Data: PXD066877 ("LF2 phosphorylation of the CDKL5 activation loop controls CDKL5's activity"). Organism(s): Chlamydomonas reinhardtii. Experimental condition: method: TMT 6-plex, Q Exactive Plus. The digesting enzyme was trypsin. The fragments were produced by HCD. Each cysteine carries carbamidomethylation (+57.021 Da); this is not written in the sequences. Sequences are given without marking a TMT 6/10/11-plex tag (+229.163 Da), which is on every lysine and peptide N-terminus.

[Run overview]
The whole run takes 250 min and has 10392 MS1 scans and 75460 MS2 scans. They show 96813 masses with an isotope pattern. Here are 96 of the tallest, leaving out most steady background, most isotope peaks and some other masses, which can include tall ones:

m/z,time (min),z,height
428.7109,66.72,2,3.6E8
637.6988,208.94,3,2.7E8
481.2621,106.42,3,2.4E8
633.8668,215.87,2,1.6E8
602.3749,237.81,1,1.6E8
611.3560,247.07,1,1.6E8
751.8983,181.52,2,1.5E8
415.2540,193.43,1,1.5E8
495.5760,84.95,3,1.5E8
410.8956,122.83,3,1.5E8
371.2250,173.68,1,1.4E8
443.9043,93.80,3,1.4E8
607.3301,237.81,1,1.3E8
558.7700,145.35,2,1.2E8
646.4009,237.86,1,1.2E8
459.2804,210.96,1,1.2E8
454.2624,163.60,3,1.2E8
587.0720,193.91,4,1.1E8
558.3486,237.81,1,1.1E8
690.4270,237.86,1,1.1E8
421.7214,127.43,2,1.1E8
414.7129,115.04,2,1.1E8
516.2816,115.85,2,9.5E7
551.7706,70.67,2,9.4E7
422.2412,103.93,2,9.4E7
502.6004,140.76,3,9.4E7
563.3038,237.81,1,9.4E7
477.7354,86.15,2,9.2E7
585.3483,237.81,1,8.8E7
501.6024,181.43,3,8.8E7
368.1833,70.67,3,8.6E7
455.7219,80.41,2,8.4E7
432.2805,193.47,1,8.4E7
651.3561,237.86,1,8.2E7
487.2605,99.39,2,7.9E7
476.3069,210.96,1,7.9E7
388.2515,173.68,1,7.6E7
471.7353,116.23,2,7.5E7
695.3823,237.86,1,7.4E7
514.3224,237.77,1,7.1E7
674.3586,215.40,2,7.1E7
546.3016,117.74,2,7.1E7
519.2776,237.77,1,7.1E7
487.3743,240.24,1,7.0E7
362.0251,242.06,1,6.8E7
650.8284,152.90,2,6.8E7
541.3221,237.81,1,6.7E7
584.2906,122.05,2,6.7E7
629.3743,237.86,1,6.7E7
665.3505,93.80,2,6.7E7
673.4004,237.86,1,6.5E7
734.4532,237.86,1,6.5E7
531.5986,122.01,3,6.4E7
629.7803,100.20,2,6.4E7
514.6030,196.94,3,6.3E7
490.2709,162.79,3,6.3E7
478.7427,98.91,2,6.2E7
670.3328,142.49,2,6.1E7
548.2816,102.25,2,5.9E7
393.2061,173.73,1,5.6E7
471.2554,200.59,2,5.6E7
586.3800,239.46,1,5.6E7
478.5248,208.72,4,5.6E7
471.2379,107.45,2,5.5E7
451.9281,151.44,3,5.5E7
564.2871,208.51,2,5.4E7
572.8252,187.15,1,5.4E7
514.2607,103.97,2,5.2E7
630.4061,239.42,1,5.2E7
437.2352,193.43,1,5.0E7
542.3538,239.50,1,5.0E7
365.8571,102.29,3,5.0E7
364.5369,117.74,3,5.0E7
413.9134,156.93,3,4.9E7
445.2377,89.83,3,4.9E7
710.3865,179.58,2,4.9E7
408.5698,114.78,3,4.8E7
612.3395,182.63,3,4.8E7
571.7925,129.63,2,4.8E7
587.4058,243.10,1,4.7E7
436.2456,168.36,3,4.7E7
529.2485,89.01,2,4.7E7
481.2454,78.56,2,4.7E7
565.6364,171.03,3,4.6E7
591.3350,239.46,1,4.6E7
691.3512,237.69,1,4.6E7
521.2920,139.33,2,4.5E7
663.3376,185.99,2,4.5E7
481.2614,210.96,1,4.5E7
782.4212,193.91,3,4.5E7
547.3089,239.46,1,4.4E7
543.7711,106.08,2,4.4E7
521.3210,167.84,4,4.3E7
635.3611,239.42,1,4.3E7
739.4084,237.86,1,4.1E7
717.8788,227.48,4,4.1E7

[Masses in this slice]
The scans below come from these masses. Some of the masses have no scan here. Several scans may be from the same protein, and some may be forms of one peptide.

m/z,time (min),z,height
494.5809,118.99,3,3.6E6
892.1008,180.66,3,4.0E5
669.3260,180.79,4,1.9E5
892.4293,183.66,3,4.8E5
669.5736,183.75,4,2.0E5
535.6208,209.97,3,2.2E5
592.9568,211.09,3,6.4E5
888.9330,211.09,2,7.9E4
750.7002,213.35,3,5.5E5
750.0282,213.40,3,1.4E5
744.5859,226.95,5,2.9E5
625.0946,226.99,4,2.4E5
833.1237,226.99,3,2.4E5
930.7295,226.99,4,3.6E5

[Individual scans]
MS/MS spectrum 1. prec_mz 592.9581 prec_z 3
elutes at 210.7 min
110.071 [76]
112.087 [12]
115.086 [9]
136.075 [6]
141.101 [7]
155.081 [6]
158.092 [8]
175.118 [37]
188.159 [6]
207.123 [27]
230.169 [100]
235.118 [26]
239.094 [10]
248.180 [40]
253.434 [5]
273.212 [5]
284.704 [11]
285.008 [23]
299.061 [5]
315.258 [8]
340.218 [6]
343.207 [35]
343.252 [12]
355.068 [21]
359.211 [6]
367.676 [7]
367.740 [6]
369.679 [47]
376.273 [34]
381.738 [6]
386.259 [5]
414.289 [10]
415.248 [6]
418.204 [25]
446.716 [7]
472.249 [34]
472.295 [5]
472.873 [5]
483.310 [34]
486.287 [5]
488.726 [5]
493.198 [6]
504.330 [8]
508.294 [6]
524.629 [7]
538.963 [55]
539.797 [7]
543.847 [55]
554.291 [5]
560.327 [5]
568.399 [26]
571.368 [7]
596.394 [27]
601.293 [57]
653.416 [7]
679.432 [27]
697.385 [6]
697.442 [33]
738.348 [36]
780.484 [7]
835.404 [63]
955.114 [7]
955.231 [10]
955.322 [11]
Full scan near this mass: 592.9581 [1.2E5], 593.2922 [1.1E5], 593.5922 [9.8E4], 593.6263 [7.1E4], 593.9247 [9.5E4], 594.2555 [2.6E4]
Peak labels: 175.118 -> y1 +R | 343.207 -> y3 +PA | 472.249 -> y4 +E | 601.293 -> y5 +E | 738.348 -> y6 +H | 369.679 -> y6²⁺ | 835.404 -> y7 +P | 418.204 -> y7²⁺ | 343.252 -> b1 +I | 414.289 -> b2 +A | 158.092 -> y1-NH3 | 483.310 -> b3-H3PO4 | 596.394 -> b4-H3PO4 | 697.442 -> b5-H3PO4 | 539.797 -> b8-H3PO4²⁺ | 315.258 -> a1 | 207.123 -> int. PH-CO | 235.118 -> int. PH | 493.198 -> int. PHEE | 110.071 -> Imm-H | 112.087 -> Imm-R-NH3 | 230.169 -> cleaved tag
Potential peptides:
1. IAS(ph)ITM(ox)PHEEPAR - 95%
Source protein: Uncharacterized protein (CHLRE_12g486208v5, A0A2K3D2E8)

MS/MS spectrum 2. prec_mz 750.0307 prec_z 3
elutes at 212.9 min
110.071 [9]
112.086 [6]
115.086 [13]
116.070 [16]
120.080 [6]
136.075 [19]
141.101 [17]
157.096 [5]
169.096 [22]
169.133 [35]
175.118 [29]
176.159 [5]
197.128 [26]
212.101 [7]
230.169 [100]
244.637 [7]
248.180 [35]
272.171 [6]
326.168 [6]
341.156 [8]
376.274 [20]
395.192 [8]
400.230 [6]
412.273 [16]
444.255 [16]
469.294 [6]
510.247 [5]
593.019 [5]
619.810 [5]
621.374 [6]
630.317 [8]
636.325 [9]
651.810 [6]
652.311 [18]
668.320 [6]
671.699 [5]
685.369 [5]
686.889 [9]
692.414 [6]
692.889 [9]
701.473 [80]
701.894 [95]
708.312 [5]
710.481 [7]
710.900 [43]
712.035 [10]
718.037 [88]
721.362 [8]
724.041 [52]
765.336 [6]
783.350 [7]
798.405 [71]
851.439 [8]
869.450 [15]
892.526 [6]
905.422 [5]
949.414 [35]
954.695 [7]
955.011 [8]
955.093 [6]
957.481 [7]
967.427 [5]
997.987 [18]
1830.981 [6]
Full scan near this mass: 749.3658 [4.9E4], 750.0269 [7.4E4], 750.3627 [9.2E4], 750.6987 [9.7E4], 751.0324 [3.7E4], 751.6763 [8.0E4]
Peak labels: 175.118 -> y1 +R | 444.255 -> y4 +TPA | 630.317 -> y6 +GE | 798.405 -> y8 +PA | 869.450 -> y9 +A | 510.247 -> b2 +VT(ph) | 783.350 -> b5 +ESG | 967.427 -> b7 +PS | 851.439 -> y9-H2O | 412.273 -> b2-H3PO4 | 708.312 -> b4-H2O | 685.369 -> b5-H3PO4 | 765.336 -> b5-H2O | 949.414 -> b7-H2O | 326.168 -> int. PVE | 112.086 -> Imm-R-NH3 | 230.169 -> cleaved tag
Potential peptides:
1. VT(ph)ESGPSPVESAPAGETPAR - 90%
Source protein: Uncharacterized protein (CHLRE_12g486208v5, A0A2K3D2E8)

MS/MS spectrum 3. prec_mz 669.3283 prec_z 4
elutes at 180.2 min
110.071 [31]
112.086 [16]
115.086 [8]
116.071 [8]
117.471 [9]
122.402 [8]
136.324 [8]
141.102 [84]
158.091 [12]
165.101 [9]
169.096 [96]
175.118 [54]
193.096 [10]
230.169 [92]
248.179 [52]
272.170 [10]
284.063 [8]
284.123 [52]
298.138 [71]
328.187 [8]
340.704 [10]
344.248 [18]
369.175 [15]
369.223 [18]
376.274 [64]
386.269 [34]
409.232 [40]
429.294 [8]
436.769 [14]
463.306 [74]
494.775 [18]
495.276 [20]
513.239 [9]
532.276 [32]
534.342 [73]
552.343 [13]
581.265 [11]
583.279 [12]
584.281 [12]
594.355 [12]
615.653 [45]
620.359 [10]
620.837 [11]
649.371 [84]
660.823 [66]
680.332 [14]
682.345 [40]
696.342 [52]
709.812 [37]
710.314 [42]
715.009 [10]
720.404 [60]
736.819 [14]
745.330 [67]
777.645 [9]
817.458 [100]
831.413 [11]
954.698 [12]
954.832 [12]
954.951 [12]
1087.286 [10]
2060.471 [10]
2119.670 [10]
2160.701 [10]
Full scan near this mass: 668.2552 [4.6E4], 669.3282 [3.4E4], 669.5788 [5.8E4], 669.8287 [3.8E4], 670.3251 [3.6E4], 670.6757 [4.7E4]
Peak labels: 376.274 -> y1 +K | 463.306 -> y2 +S | 534.342 -> y3 +A | 649.371 -> y4 +D | 720.404 -> y5 +A | 817.458 -> y6 +P | 409.232 -> y6²⁺ | 386.269 -> b1 +R | 581.265 -> b8²⁺ | 709.812 -> b11²⁺ +EAG | 745.330 -> b12²⁺ +A | 552.343 -> b3-H3PO4 | 340.704 -> b4-H3PO4²⁺ | 532.276 -> b8-H3PO4²⁺ | 660.823 -> b11-H3PO4²⁺ | 696.342 -> b12-H3PO4²⁺ | 736.819 -> b12-NH3²⁺ | 141.102 -> int. AP-CO | 169.096 -> int. AP | 284.123 -> int. PAD | 298.138 -> int. PAE | 369.175 -> int. APAE | 112.086 -> Imm-R-NH3 | 230.169 -> cleaved tag | 710.314 -> b11²⁺ 13C
Potential peptides:
1. RPS(ph)QPNGDEAGAPAEAPADASK - 99%
Source protein: Uncharacterized protein (CHLRE_12g486208v5, A0A2K3D2E8)

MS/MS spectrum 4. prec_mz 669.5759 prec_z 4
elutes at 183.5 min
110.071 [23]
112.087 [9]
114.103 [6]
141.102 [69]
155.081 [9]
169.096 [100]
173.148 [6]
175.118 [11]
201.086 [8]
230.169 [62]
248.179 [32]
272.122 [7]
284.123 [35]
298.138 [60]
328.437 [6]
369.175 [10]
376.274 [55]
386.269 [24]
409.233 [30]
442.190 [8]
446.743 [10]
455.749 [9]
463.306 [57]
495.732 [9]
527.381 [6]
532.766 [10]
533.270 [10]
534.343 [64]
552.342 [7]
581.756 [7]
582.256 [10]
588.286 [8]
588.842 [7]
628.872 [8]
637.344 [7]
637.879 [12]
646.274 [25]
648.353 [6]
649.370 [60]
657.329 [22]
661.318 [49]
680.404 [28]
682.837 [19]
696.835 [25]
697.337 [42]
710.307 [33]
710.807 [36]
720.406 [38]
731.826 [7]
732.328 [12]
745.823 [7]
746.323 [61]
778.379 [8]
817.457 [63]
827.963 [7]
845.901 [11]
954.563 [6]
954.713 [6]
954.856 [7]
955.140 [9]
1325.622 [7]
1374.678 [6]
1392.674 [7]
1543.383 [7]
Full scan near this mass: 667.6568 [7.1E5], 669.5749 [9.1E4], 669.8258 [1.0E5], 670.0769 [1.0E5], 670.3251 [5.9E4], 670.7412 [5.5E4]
Against scan 3, the neutral mass is about 0.99 Da heavier. The peaks in common include that scan's b1, y1, y2, y3, y4, y5, y6 and y6²⁺. Shifted by that mass, divided by the ion's charge: that scan's b8²⁺ to 581.756, b11²⁺ to 710.307, b12²⁺ to 745.823.
Peak labels: 376.274 -> y1 +K | 463.306 -> y2 +S | 534.343 -> y3 +A | 649.370 -> y4 +D | 720.406 -> y5 +A | 817.457 -> y6 +P | 409.233 -> y6²⁺ | 386.269 -> b1 +R | 778.379 -> b4 +PS(ph)Q | 495.732 -> b6²⁺ +PN(deam) | 581.756 -> b8²⁺ +GD | 646.274 -> b9²⁺ +E | 710.307 -> b11²⁺ +AG | 745.823 -> b12²⁺ +A | 552.342 -> b3-H3PO4 | 680.404 -> b4-H3PO4 | 446.743 -> b6-H3PO4²⁺ | 532.766 -> b8-H3PO4²⁺ | 661.318 -> b11-H3PO4²⁺ | 1392.674 -> b12-H3PO4 | 696.835 -> b12-H3PO4²⁺ | 141.102 -> int. AP-CO | 169.096 -> int. AP | 201.086 -> int. EA | 272.122 -> int. AEA | 284.123 -> int. PAD | 298.138 -> int. PAE | 369.175 -> int. APAE | 442.190 -> int. PADAS | 112.087 -> Imm-R-NH3 | 230.169 -> cleaved tag | 533.270 -> b8-H3PO4²⁺ 13C | 697.337 -> b12-H3PO4²⁺ 13C | 710.807 -> b11²⁺ 13C
Potential peptides:
1. RPS(ph)QPN(deam)GDEAGAPAEAPADASK - 90%
Source protein: Uncharacterized protein (CHLRE_12g486208v5, A0A2K3D2E8)

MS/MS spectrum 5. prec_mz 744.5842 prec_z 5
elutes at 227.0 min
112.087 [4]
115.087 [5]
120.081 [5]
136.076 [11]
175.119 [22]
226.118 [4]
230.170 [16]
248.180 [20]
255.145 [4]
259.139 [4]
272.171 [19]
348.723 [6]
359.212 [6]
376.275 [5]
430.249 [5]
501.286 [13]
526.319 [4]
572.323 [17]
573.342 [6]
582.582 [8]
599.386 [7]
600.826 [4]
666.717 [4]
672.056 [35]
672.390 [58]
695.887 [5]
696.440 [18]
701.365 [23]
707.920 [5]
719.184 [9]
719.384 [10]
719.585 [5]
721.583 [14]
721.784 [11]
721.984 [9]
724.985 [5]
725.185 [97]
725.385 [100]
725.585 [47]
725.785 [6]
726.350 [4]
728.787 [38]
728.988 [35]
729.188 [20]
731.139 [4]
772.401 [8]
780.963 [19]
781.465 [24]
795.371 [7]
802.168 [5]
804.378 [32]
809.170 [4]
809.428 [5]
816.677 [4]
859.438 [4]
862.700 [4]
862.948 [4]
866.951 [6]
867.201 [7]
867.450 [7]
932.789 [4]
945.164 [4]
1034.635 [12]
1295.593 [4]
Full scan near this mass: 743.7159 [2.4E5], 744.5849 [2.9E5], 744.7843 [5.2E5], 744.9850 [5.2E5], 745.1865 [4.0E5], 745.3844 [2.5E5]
Peak labels: 175.119 -> y1 +R | 599.386 -> y5 | 696.440 -> y6 +P | 348.723 -> y6²⁺ | 1034.635 -> y10 | 780.963 -> y15²⁺ | 672.056 -> y19³⁺ | 359.212 -> b1 +E | 430.249 -> b2 +A | 501.286 -> b3 +A | 572.323 -> b4 +A | 701.365 -> b5 +E | 772.401 -> b6 +A | 859.438 -> b7 +S | 1295.593 -> b11 | 726.350 -> b12²⁺ +R | 259.139 -> y2-NH3 | 804.378 -> b14-H3PO4²⁺ | 724.985 -> prec-H3PO4⁵⁺ | 226.118 -> int. PGA | 112.087 -> Imm-R-NH3 | 136.076 -> Imm-Y | 230.170 -> cleaved tag | 672.390 -> y19³⁺ 13C | 781.465 -> y15²⁺ 13C
Potential peptides:
1. EAAAEASSYADRSS(ph)PAERPSVSRPGALPPILTR - 70%
2. EAAAEASSYADRS(ph)SPAERPSVSRPGALPPILTR - 15%
Source protein: Uncharacterized protein (CHLRE_12g486208v5, A0A2K3D2E8)

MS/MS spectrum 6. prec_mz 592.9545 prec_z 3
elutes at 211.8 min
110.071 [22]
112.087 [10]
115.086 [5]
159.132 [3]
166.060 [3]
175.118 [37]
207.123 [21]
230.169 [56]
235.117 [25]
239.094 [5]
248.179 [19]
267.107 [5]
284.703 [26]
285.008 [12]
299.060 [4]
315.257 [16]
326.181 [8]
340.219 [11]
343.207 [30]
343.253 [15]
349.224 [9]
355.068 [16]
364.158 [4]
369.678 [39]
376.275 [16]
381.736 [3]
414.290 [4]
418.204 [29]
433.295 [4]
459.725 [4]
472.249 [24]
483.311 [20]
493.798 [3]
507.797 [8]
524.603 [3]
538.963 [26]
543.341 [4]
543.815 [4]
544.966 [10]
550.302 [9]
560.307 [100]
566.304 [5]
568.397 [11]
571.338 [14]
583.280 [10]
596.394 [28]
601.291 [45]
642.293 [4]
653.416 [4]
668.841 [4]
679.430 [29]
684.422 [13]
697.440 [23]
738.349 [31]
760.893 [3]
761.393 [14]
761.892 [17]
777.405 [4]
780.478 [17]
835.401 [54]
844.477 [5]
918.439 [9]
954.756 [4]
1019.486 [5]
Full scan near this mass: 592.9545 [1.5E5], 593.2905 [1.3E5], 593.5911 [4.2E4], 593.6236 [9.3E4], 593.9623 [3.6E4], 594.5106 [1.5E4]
The same precursor as scan 1. Recurring here: scan 1's y1, y3, y4, y5, y6, y6²⁺, y7 and y7²⁺.
Peak labels: 175.118 -> y1 +R | 343.207 -> y3 +PA | 472.249 -> y4 +E | 601.291 -> y5 +E | 738.349 -> y6 +H | 369.678 -> y6²⁺ | 835.401 -> y7 +P | 418.204 -> y7²⁺ | 343.253 -> b1 +I | 414.290 -> b2 +A | 326.181 -> y3-NH3 | 583.280 -> y5-H2O | 918.439 -> y8-CH4SO | 1019.486 -> y9-CH4SO | 483.311 -> b3-H3PO4 | 596.394 -> b4-H3PO4 | 697.440 -> b5-H3PO4 | 777.405 -> b5-H2O | 844.477 -> b6-H3PO4 | 668.841 -> b10-H3PO4²⁺ | 315.257 -> a1 | 207.123 -> int. PH-CO | 235.117 -> int. PH | 267.107 -> int. HE | 364.158 -> int. PHE | 110.071 -> Imm-H | 112.087 -> Imm-R-NH3 | 230.169 -> cleaved tag
Potential peptides:
1. IAS(ph)ITM(ox)PHEEPAR - 99%
Source protein: Uncharacterized protein (CHLRE_12g486208v5, A0A2K3D2E8)

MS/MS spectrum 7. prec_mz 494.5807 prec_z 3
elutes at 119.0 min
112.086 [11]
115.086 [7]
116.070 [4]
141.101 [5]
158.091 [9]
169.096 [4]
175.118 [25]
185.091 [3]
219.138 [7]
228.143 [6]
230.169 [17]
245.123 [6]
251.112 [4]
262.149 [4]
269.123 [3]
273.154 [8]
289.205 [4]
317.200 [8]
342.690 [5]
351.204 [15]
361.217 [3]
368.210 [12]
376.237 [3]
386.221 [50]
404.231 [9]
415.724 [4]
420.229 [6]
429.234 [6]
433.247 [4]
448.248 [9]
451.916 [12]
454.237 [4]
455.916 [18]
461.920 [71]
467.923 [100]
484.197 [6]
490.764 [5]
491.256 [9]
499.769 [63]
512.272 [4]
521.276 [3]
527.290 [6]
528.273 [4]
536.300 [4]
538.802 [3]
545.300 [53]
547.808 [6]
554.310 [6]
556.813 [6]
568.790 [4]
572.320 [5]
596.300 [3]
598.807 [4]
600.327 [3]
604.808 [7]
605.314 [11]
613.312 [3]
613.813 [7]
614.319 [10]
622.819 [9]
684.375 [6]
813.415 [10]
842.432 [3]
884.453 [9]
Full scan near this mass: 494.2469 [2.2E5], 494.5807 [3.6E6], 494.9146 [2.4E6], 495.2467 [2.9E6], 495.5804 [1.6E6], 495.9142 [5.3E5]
Peak labels: 175.118 -> y1 +R | 262.149 -> y2 +S | 361.217 -> y3 +V | 448.248 -> y4 +S | 545.300 -> y5 +P | 273.154 -> y5²⁺ | 351.204 -> y6²⁺ +R | 415.724 -> y7²⁺ +E | 499.769 -> y9²⁺ +PA | 317.200 -> b1 +S | 484.197 -> b2 +S(ph) | 158.091 -> y1-NH3 | 245.123 -> y2-NH3 | 527.290 -> y5-H2O | 528.273 -> y5-NH3 | 684.375 -> y6-NH3 | 342.690 -> y6-NH3²⁺ | 813.415 -> y7-NH3 | 884.453 -> y8-NH3 | 490.764 -> y9-H2O²⁺ | 491.256 -> y9-NH3²⁺ | 386.221 -> b2-H3PO4 | 554.310 -> b4-H3PO4 | 420.229 -> b6-H3PO4²⁺ | 512.272 -> b8-H3PO4²⁺ | 289.205 -> a1 | 461.920 -> prec-H3PO4³⁺ | 141.101 -> int. PA-CO | 169.096 -> int. PA | 185.091 -> int. PS | 454.237 -> int. PAER | 112.086 -> Imm-R-NH3 | 230.169 -> cleaved tag
Potential peptides:
1. SS(ph)PAERPSVSR - 99%
Source protein: Uncharacterized protein (CHLRE_12g486208v5, A0A2K3D2E8)

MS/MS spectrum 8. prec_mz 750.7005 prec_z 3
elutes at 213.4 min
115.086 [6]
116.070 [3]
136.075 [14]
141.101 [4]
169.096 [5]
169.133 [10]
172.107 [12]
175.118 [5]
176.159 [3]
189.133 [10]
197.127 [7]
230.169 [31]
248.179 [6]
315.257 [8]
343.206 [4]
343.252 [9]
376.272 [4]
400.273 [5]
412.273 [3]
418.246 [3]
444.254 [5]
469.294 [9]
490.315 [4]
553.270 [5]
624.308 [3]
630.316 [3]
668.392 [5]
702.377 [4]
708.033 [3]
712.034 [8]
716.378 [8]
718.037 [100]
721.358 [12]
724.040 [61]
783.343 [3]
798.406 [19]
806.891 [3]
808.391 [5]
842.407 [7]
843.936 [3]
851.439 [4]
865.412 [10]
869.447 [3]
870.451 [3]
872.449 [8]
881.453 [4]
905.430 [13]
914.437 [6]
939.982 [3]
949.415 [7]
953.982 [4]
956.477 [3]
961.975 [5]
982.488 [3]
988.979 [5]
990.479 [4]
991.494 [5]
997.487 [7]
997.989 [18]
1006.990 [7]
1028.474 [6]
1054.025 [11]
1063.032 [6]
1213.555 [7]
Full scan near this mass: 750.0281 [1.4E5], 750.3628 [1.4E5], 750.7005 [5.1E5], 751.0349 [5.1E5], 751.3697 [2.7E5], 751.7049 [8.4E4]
Peak labels: 175.118 -> y1 +R | 343.206 -> y3 +PA | 172.107 -> y3²⁺ | 444.254 -> y4 +T | 630.316 -> y6 +GE | 798.406 -> y8 +PA | 869.447 -> y9 +A | 956.477 -> y10 +S | 783.343 -> b5 | 851.439 -> y9-H2O | 412.273 -> b2-H2O | 949.415 -> b7-H2O | 230.169 -> cleaved tag | 870.451 -> y9 13C
Potential peptides:
1. VTES(ph)GPSPVESAPAGETPAR with an M+2 precursor - 50%
2. VT(ph)ESGPSPVESAPAGETPAR with an M+2 precursor - 35%
3. other - 15%
Source protein: Uncharacterized protein (CHLRE_12g486208v5, A0A2K3D2E8)

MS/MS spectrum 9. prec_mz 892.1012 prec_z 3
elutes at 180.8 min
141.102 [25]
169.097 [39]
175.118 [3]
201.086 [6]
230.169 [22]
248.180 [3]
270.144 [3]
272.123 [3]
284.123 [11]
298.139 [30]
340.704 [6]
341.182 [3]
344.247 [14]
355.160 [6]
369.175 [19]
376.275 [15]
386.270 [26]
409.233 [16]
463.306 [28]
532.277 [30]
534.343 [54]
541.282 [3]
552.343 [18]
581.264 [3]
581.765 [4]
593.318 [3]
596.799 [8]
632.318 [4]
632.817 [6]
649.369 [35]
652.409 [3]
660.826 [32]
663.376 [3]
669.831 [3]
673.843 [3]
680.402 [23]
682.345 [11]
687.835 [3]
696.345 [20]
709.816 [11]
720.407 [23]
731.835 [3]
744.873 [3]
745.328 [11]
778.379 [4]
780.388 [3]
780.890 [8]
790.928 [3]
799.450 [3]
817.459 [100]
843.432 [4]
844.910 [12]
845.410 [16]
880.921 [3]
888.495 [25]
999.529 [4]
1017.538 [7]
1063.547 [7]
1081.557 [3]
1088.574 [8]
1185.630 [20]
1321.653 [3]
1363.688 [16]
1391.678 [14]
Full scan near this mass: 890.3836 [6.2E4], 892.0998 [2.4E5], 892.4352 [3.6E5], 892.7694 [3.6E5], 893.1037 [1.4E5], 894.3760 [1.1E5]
The same neutral mass as scan 3, at another charge. The peaks in common include that scan's b12²⁺, y1, y2, y3, y4, y5, y6 and y6²⁺.
Peak labels: 376.275 -> y1 +K | 463.306 -> y2 +S | 534.343 -> y3 +A | 649.369 -> y4 +D | 720.407 -> y5 +A | 817.459 -> y6 +P | 409.233 -> y6²⁺ | 888.495 -> y7 +A | 1017.538 -> y8 +E | 1088.574 -> y9 +A | 1185.630 -> y10 +P | 593.318 -> y10²⁺ | 386.270 -> b1 +R | 778.379 -> b4 +PS(ph)Q | 581.264 -> b8²⁺ | 709.816 -> b11²⁺ +EAG | 745.328 -> b12²⁺ +A | 799.450 -> y6-H2O | 999.529 -> y8-H2O | 552.343 -> b3-H3PO4 | 680.402 -> b4-H3PO4 | 340.704 -> b4-H3PO4²⁺ | 1063.547 -> b8-H3PO4 | 532.277 -> b8-H3PO4²⁺ | 596.799 -> b9-H3PO4²⁺ | 660.826 -> b11-H3PO4²⁺ | 1391.678 -> b12-H3PO4 | 696.345 -> b12-H3PO4²⁺ | 744.873 -> b13-H3PO4²⁺ | 780.388 -> b14-H3PO4²⁺ | 844.910 -> b15-H3PO4²⁺ | 141.102 -> int. AP-CO | 169.097 -> int. AP | 201.086 -> int. EA | 272.123 -> int. AEA | 284.123 -> int. PAD | 298.139 -> int. PAE | 355.160 -> int. APAD | 369.175 -> int. APAE | 230.169 -> cleaved tag | 581.765 -> b8²⁺ 13C | 845.410 -> b15-H3PO4²⁺ 13C
Potential peptides:
1. RPS(ph)QPNGDEAGAPAEAPADASK - 99%
Source protein: Uncharacterized protein (CHLRE_12g486208v5, A0A2K3D2E8)

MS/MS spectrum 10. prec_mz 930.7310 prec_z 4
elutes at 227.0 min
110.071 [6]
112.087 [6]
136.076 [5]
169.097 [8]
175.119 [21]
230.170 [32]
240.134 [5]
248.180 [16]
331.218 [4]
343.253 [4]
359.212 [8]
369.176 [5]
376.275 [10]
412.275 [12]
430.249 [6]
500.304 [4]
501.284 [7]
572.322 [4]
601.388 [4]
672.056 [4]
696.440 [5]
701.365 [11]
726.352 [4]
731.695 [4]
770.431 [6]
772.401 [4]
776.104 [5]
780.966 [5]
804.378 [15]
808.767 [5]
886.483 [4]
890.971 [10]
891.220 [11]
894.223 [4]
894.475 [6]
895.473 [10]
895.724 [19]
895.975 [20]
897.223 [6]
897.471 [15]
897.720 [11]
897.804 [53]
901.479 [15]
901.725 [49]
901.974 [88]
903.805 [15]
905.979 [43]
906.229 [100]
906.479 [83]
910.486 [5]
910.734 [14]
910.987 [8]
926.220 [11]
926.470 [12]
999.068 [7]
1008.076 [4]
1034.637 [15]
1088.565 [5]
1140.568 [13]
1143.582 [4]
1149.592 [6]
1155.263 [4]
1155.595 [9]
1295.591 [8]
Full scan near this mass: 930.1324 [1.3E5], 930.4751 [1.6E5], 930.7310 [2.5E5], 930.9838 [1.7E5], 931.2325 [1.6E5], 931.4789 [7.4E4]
Peak labels: 175.119 -> y1 +R | 696.440 -> y6 | 1034.637 -> y10 | 780.966 -> y15²⁺ | 672.056 -> y19³⁺ | 808.767 -> y22³⁺ +RSS(ph) | 359.212 -> b1 +E | 430.249 -> b2 +A | 501.284 -> b3 +A | 572.322 -> b4 +A | 701.365 -> b5 +E | 772.401 -> b6 +A | 1295.591 -> b11 | 726.352 -> b12²⁺ +R | 999.068 -> y19-NH3²⁺ | 804.378 -> b14-H3PO4²⁺ | 331.218 -> a1 | 905.979 -> prec-H3PO4⁴⁺ | 926.220 -> prec-NH3⁴⁺ | 112.087 -> Imm-R-NH3 | 136.076 -> Imm-Y | 230.170 -> cleaved tag | 906.229 -> prec-H3PO4⁴⁺ 13C | 906.479 -> prec-H3PO4⁴⁺ 13C2 | 926.470 -> prec-NH3⁴⁺ 13C
Potential peptides:
1. EAAAEASSYADRSS(ph)PAERPSVSRPGALPPILTR with an M+1 precursor - 70%
2. EAAAEASSYADRS(ph)SPAERPSVSRPGALPPILTR with an M+1 precursor - 15%
3. other - 15%
Source protein: Uncharacterized protein (CHLRE_12g486208v5, A0A2K3D2E8)

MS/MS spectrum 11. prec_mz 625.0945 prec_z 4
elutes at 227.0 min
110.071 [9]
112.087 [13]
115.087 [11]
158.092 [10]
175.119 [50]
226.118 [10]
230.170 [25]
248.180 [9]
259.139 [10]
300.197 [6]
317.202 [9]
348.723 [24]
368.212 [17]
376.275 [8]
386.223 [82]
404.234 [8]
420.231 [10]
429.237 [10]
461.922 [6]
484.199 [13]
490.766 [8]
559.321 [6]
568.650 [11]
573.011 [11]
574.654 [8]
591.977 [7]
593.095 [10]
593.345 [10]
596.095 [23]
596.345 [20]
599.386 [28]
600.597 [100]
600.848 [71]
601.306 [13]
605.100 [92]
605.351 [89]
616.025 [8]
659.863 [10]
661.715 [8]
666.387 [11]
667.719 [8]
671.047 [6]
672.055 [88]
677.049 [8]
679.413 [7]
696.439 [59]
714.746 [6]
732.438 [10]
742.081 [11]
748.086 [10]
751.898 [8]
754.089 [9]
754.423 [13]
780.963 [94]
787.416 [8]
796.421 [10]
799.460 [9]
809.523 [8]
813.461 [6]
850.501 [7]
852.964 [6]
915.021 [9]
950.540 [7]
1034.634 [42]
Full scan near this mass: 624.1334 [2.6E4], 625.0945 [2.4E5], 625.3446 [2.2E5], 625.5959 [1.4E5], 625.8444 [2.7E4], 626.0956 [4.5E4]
Against scan 7, the neutral mass is about 1015.63 Da heavier. The peaks in common include scan 7's b1, b2 and y1. Moved by the same mass, divided by the ion's charge: scan 7's y5²⁺ to 780.963 (y15²⁺ here).
Peak labels: 175.119 -> y1 +R | 599.386 -> y5 | 300.197 -> y5²⁺ | 696.439 -> y6 +P | 348.723 -> y6²⁺ | 809.523 -> y7 +L | 1034.634 -> y10 +PGA | 732.438 -> y14²⁺ | 780.963 -> y15²⁺ +P | 573.011 -> y16³⁺ +R | 616.025 -> y17³⁺ +E | 672.055 -> y19³⁺ +PA | 317.202 -> b1 +S | 484.199 -> b2 +S(ph) | 601.306 -> b15³⁺ | 158.092 -> y1-NH3 | 259.139 -> y2-NH3 | 679.413 -> y6-NH3 | 850.501 -> y16-NH3²⁺ | 915.021 -> y17-NH3²⁺ | 950.540 -> y18-NH3²⁺ | 386.223 -> b2-H3PO4 | 420.231 -> b6-H3PO4²⁺ | 600.597 -> prec-H3PO4⁴⁺ | 226.118 -> int. PGA | 112.087 -> Imm-R-NH3 | 230.170 -> cleaved tag | 600.848 -> prec-H3PO4⁴⁺ 13C
Potential peptides:
1. SS(ph)PAERPSVSRPGALPPILTR - 98%
Source protein: Uncharacterized protein (CHLRE_12g486208v5, A0A2K3D2E8)

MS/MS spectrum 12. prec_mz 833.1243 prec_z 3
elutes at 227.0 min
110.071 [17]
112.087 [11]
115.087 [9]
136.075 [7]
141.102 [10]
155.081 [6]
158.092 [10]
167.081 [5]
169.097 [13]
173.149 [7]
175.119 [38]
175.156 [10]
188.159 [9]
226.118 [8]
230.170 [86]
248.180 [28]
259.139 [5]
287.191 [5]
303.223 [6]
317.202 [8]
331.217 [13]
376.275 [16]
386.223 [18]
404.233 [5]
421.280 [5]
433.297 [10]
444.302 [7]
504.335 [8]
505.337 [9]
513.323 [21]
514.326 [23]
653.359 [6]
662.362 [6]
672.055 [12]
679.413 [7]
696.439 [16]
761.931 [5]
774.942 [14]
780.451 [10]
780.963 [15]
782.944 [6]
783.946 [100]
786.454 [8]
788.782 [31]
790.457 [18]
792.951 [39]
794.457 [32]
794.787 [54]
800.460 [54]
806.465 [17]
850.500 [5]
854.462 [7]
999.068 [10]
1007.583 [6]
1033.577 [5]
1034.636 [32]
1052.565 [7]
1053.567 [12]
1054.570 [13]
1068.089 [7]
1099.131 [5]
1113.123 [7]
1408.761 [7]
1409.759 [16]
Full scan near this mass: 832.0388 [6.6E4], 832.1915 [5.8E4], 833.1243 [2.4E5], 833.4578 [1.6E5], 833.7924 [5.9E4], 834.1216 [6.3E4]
The same neutral mass as scan 11, at another charge and at about the same time. Recurring here: that scan's b1, y1, y6, y10, y15²⁺ and y19³⁺.
Peak labels: 175.119 -> y1 +R | 696.439 -> y6 | 1034.636 -> y10 | 780.963 -> y15²⁺ | 1007.583 -> y19²⁺ | 672.055 -> y19³⁺ | 317.202 -> b1 +S | 158.092 -> y1-NH3 | 259.139 -> y2-NH3 | 679.413 -> y6-NH3 | 850.500 -> y16-NH3²⁺ | 999.068 -> y19-NH3²⁺ | 386.223 -> b2-H3PO4 | 1113.123 -> b20-H3PO4²⁺ | 800.460 -> prec-H3PO4³⁺ | 226.118 -> int. PGA | 421.280 -> int. LPPI | 112.087 -> Imm-R-NH3 | 230.170 -> cleaved tag
Potential peptides:
1. SS(ph)PAERPSVSRPGALPPILTR - 85%
2. other - 15%
Source protein: Uncharacterized protein (CHLRE_12g486208v5, A0A2K3D2E8)

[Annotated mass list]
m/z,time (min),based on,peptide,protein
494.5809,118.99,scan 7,SS(ph)PAERPSVSR,Uncharacterized protein (A0A2K3D2E8)
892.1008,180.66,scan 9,RPS(ph)QPNGDEAGAPAEAPADASK,Uncharacterized protein (A0A2K3D2E8)
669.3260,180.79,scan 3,RPS(ph)QPNGDEAGAPAEAPADASK,Uncharacterized protein (A0A2K3D2E8)
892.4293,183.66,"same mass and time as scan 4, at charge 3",RPS(ph)QPN(deam)GDEAGAPAEAPADASK,Uncharacterized protein (A0A2K3D2E8)
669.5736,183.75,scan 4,RPS(ph)QPN(deam)GDEAGAPAEAPADASK,Uncharacterized protein (A0A2K3D2E8)
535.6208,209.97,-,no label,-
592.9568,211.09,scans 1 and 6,IAS(ph)ITM(ox)PHEEPAR,Uncharacterized protein (A0A2K3D2E8)
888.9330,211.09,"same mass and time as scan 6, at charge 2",IAS(ph)ITM(ox)PHEEPAR,Uncharacterized protein (A0A2K3D2E8)
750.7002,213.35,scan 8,VTES(ph)GPSPVESAPAGETPAR with an M+2 precursor (site uncertain),Uncharacterized protein (A0A2K3D2E8)
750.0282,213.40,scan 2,VT(ph)ESGPSPVESAPAGETPAR,Uncharacterized protein (A0A2K3D2E8)
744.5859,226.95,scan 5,EAAAEASSYADRSS(ph)PAERPSVSRPGALPPILTR (site uncertain),Uncharacterized protein (A0A2K3D2E8)
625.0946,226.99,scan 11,SS(ph)PAERPSVSRPGALPPILTR,Uncharacterized protein (A0A2K3D2E8)
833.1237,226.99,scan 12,SS(ph)PAERPSVSRPGALPPILTR,Uncharacterized protein (A0A2K3D2E8)
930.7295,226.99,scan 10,EAAAEASSYADRSS(ph)PAERPSVSRPGALPPILTR with an M+1 precursor (site uncertain),Uncharacterized protein (A0A2K3D2E8)

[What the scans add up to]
- Scans 1, 2, 3, 4, 5, 6, 7, 8, 9, 10, 11 and 12: 6 peptides of Uncharacterized protein (CHLRE_12g486208v5, A0A2K3D2E8). These scans cover residues 115-134, 139-193 and 326-338 of its 373 residues.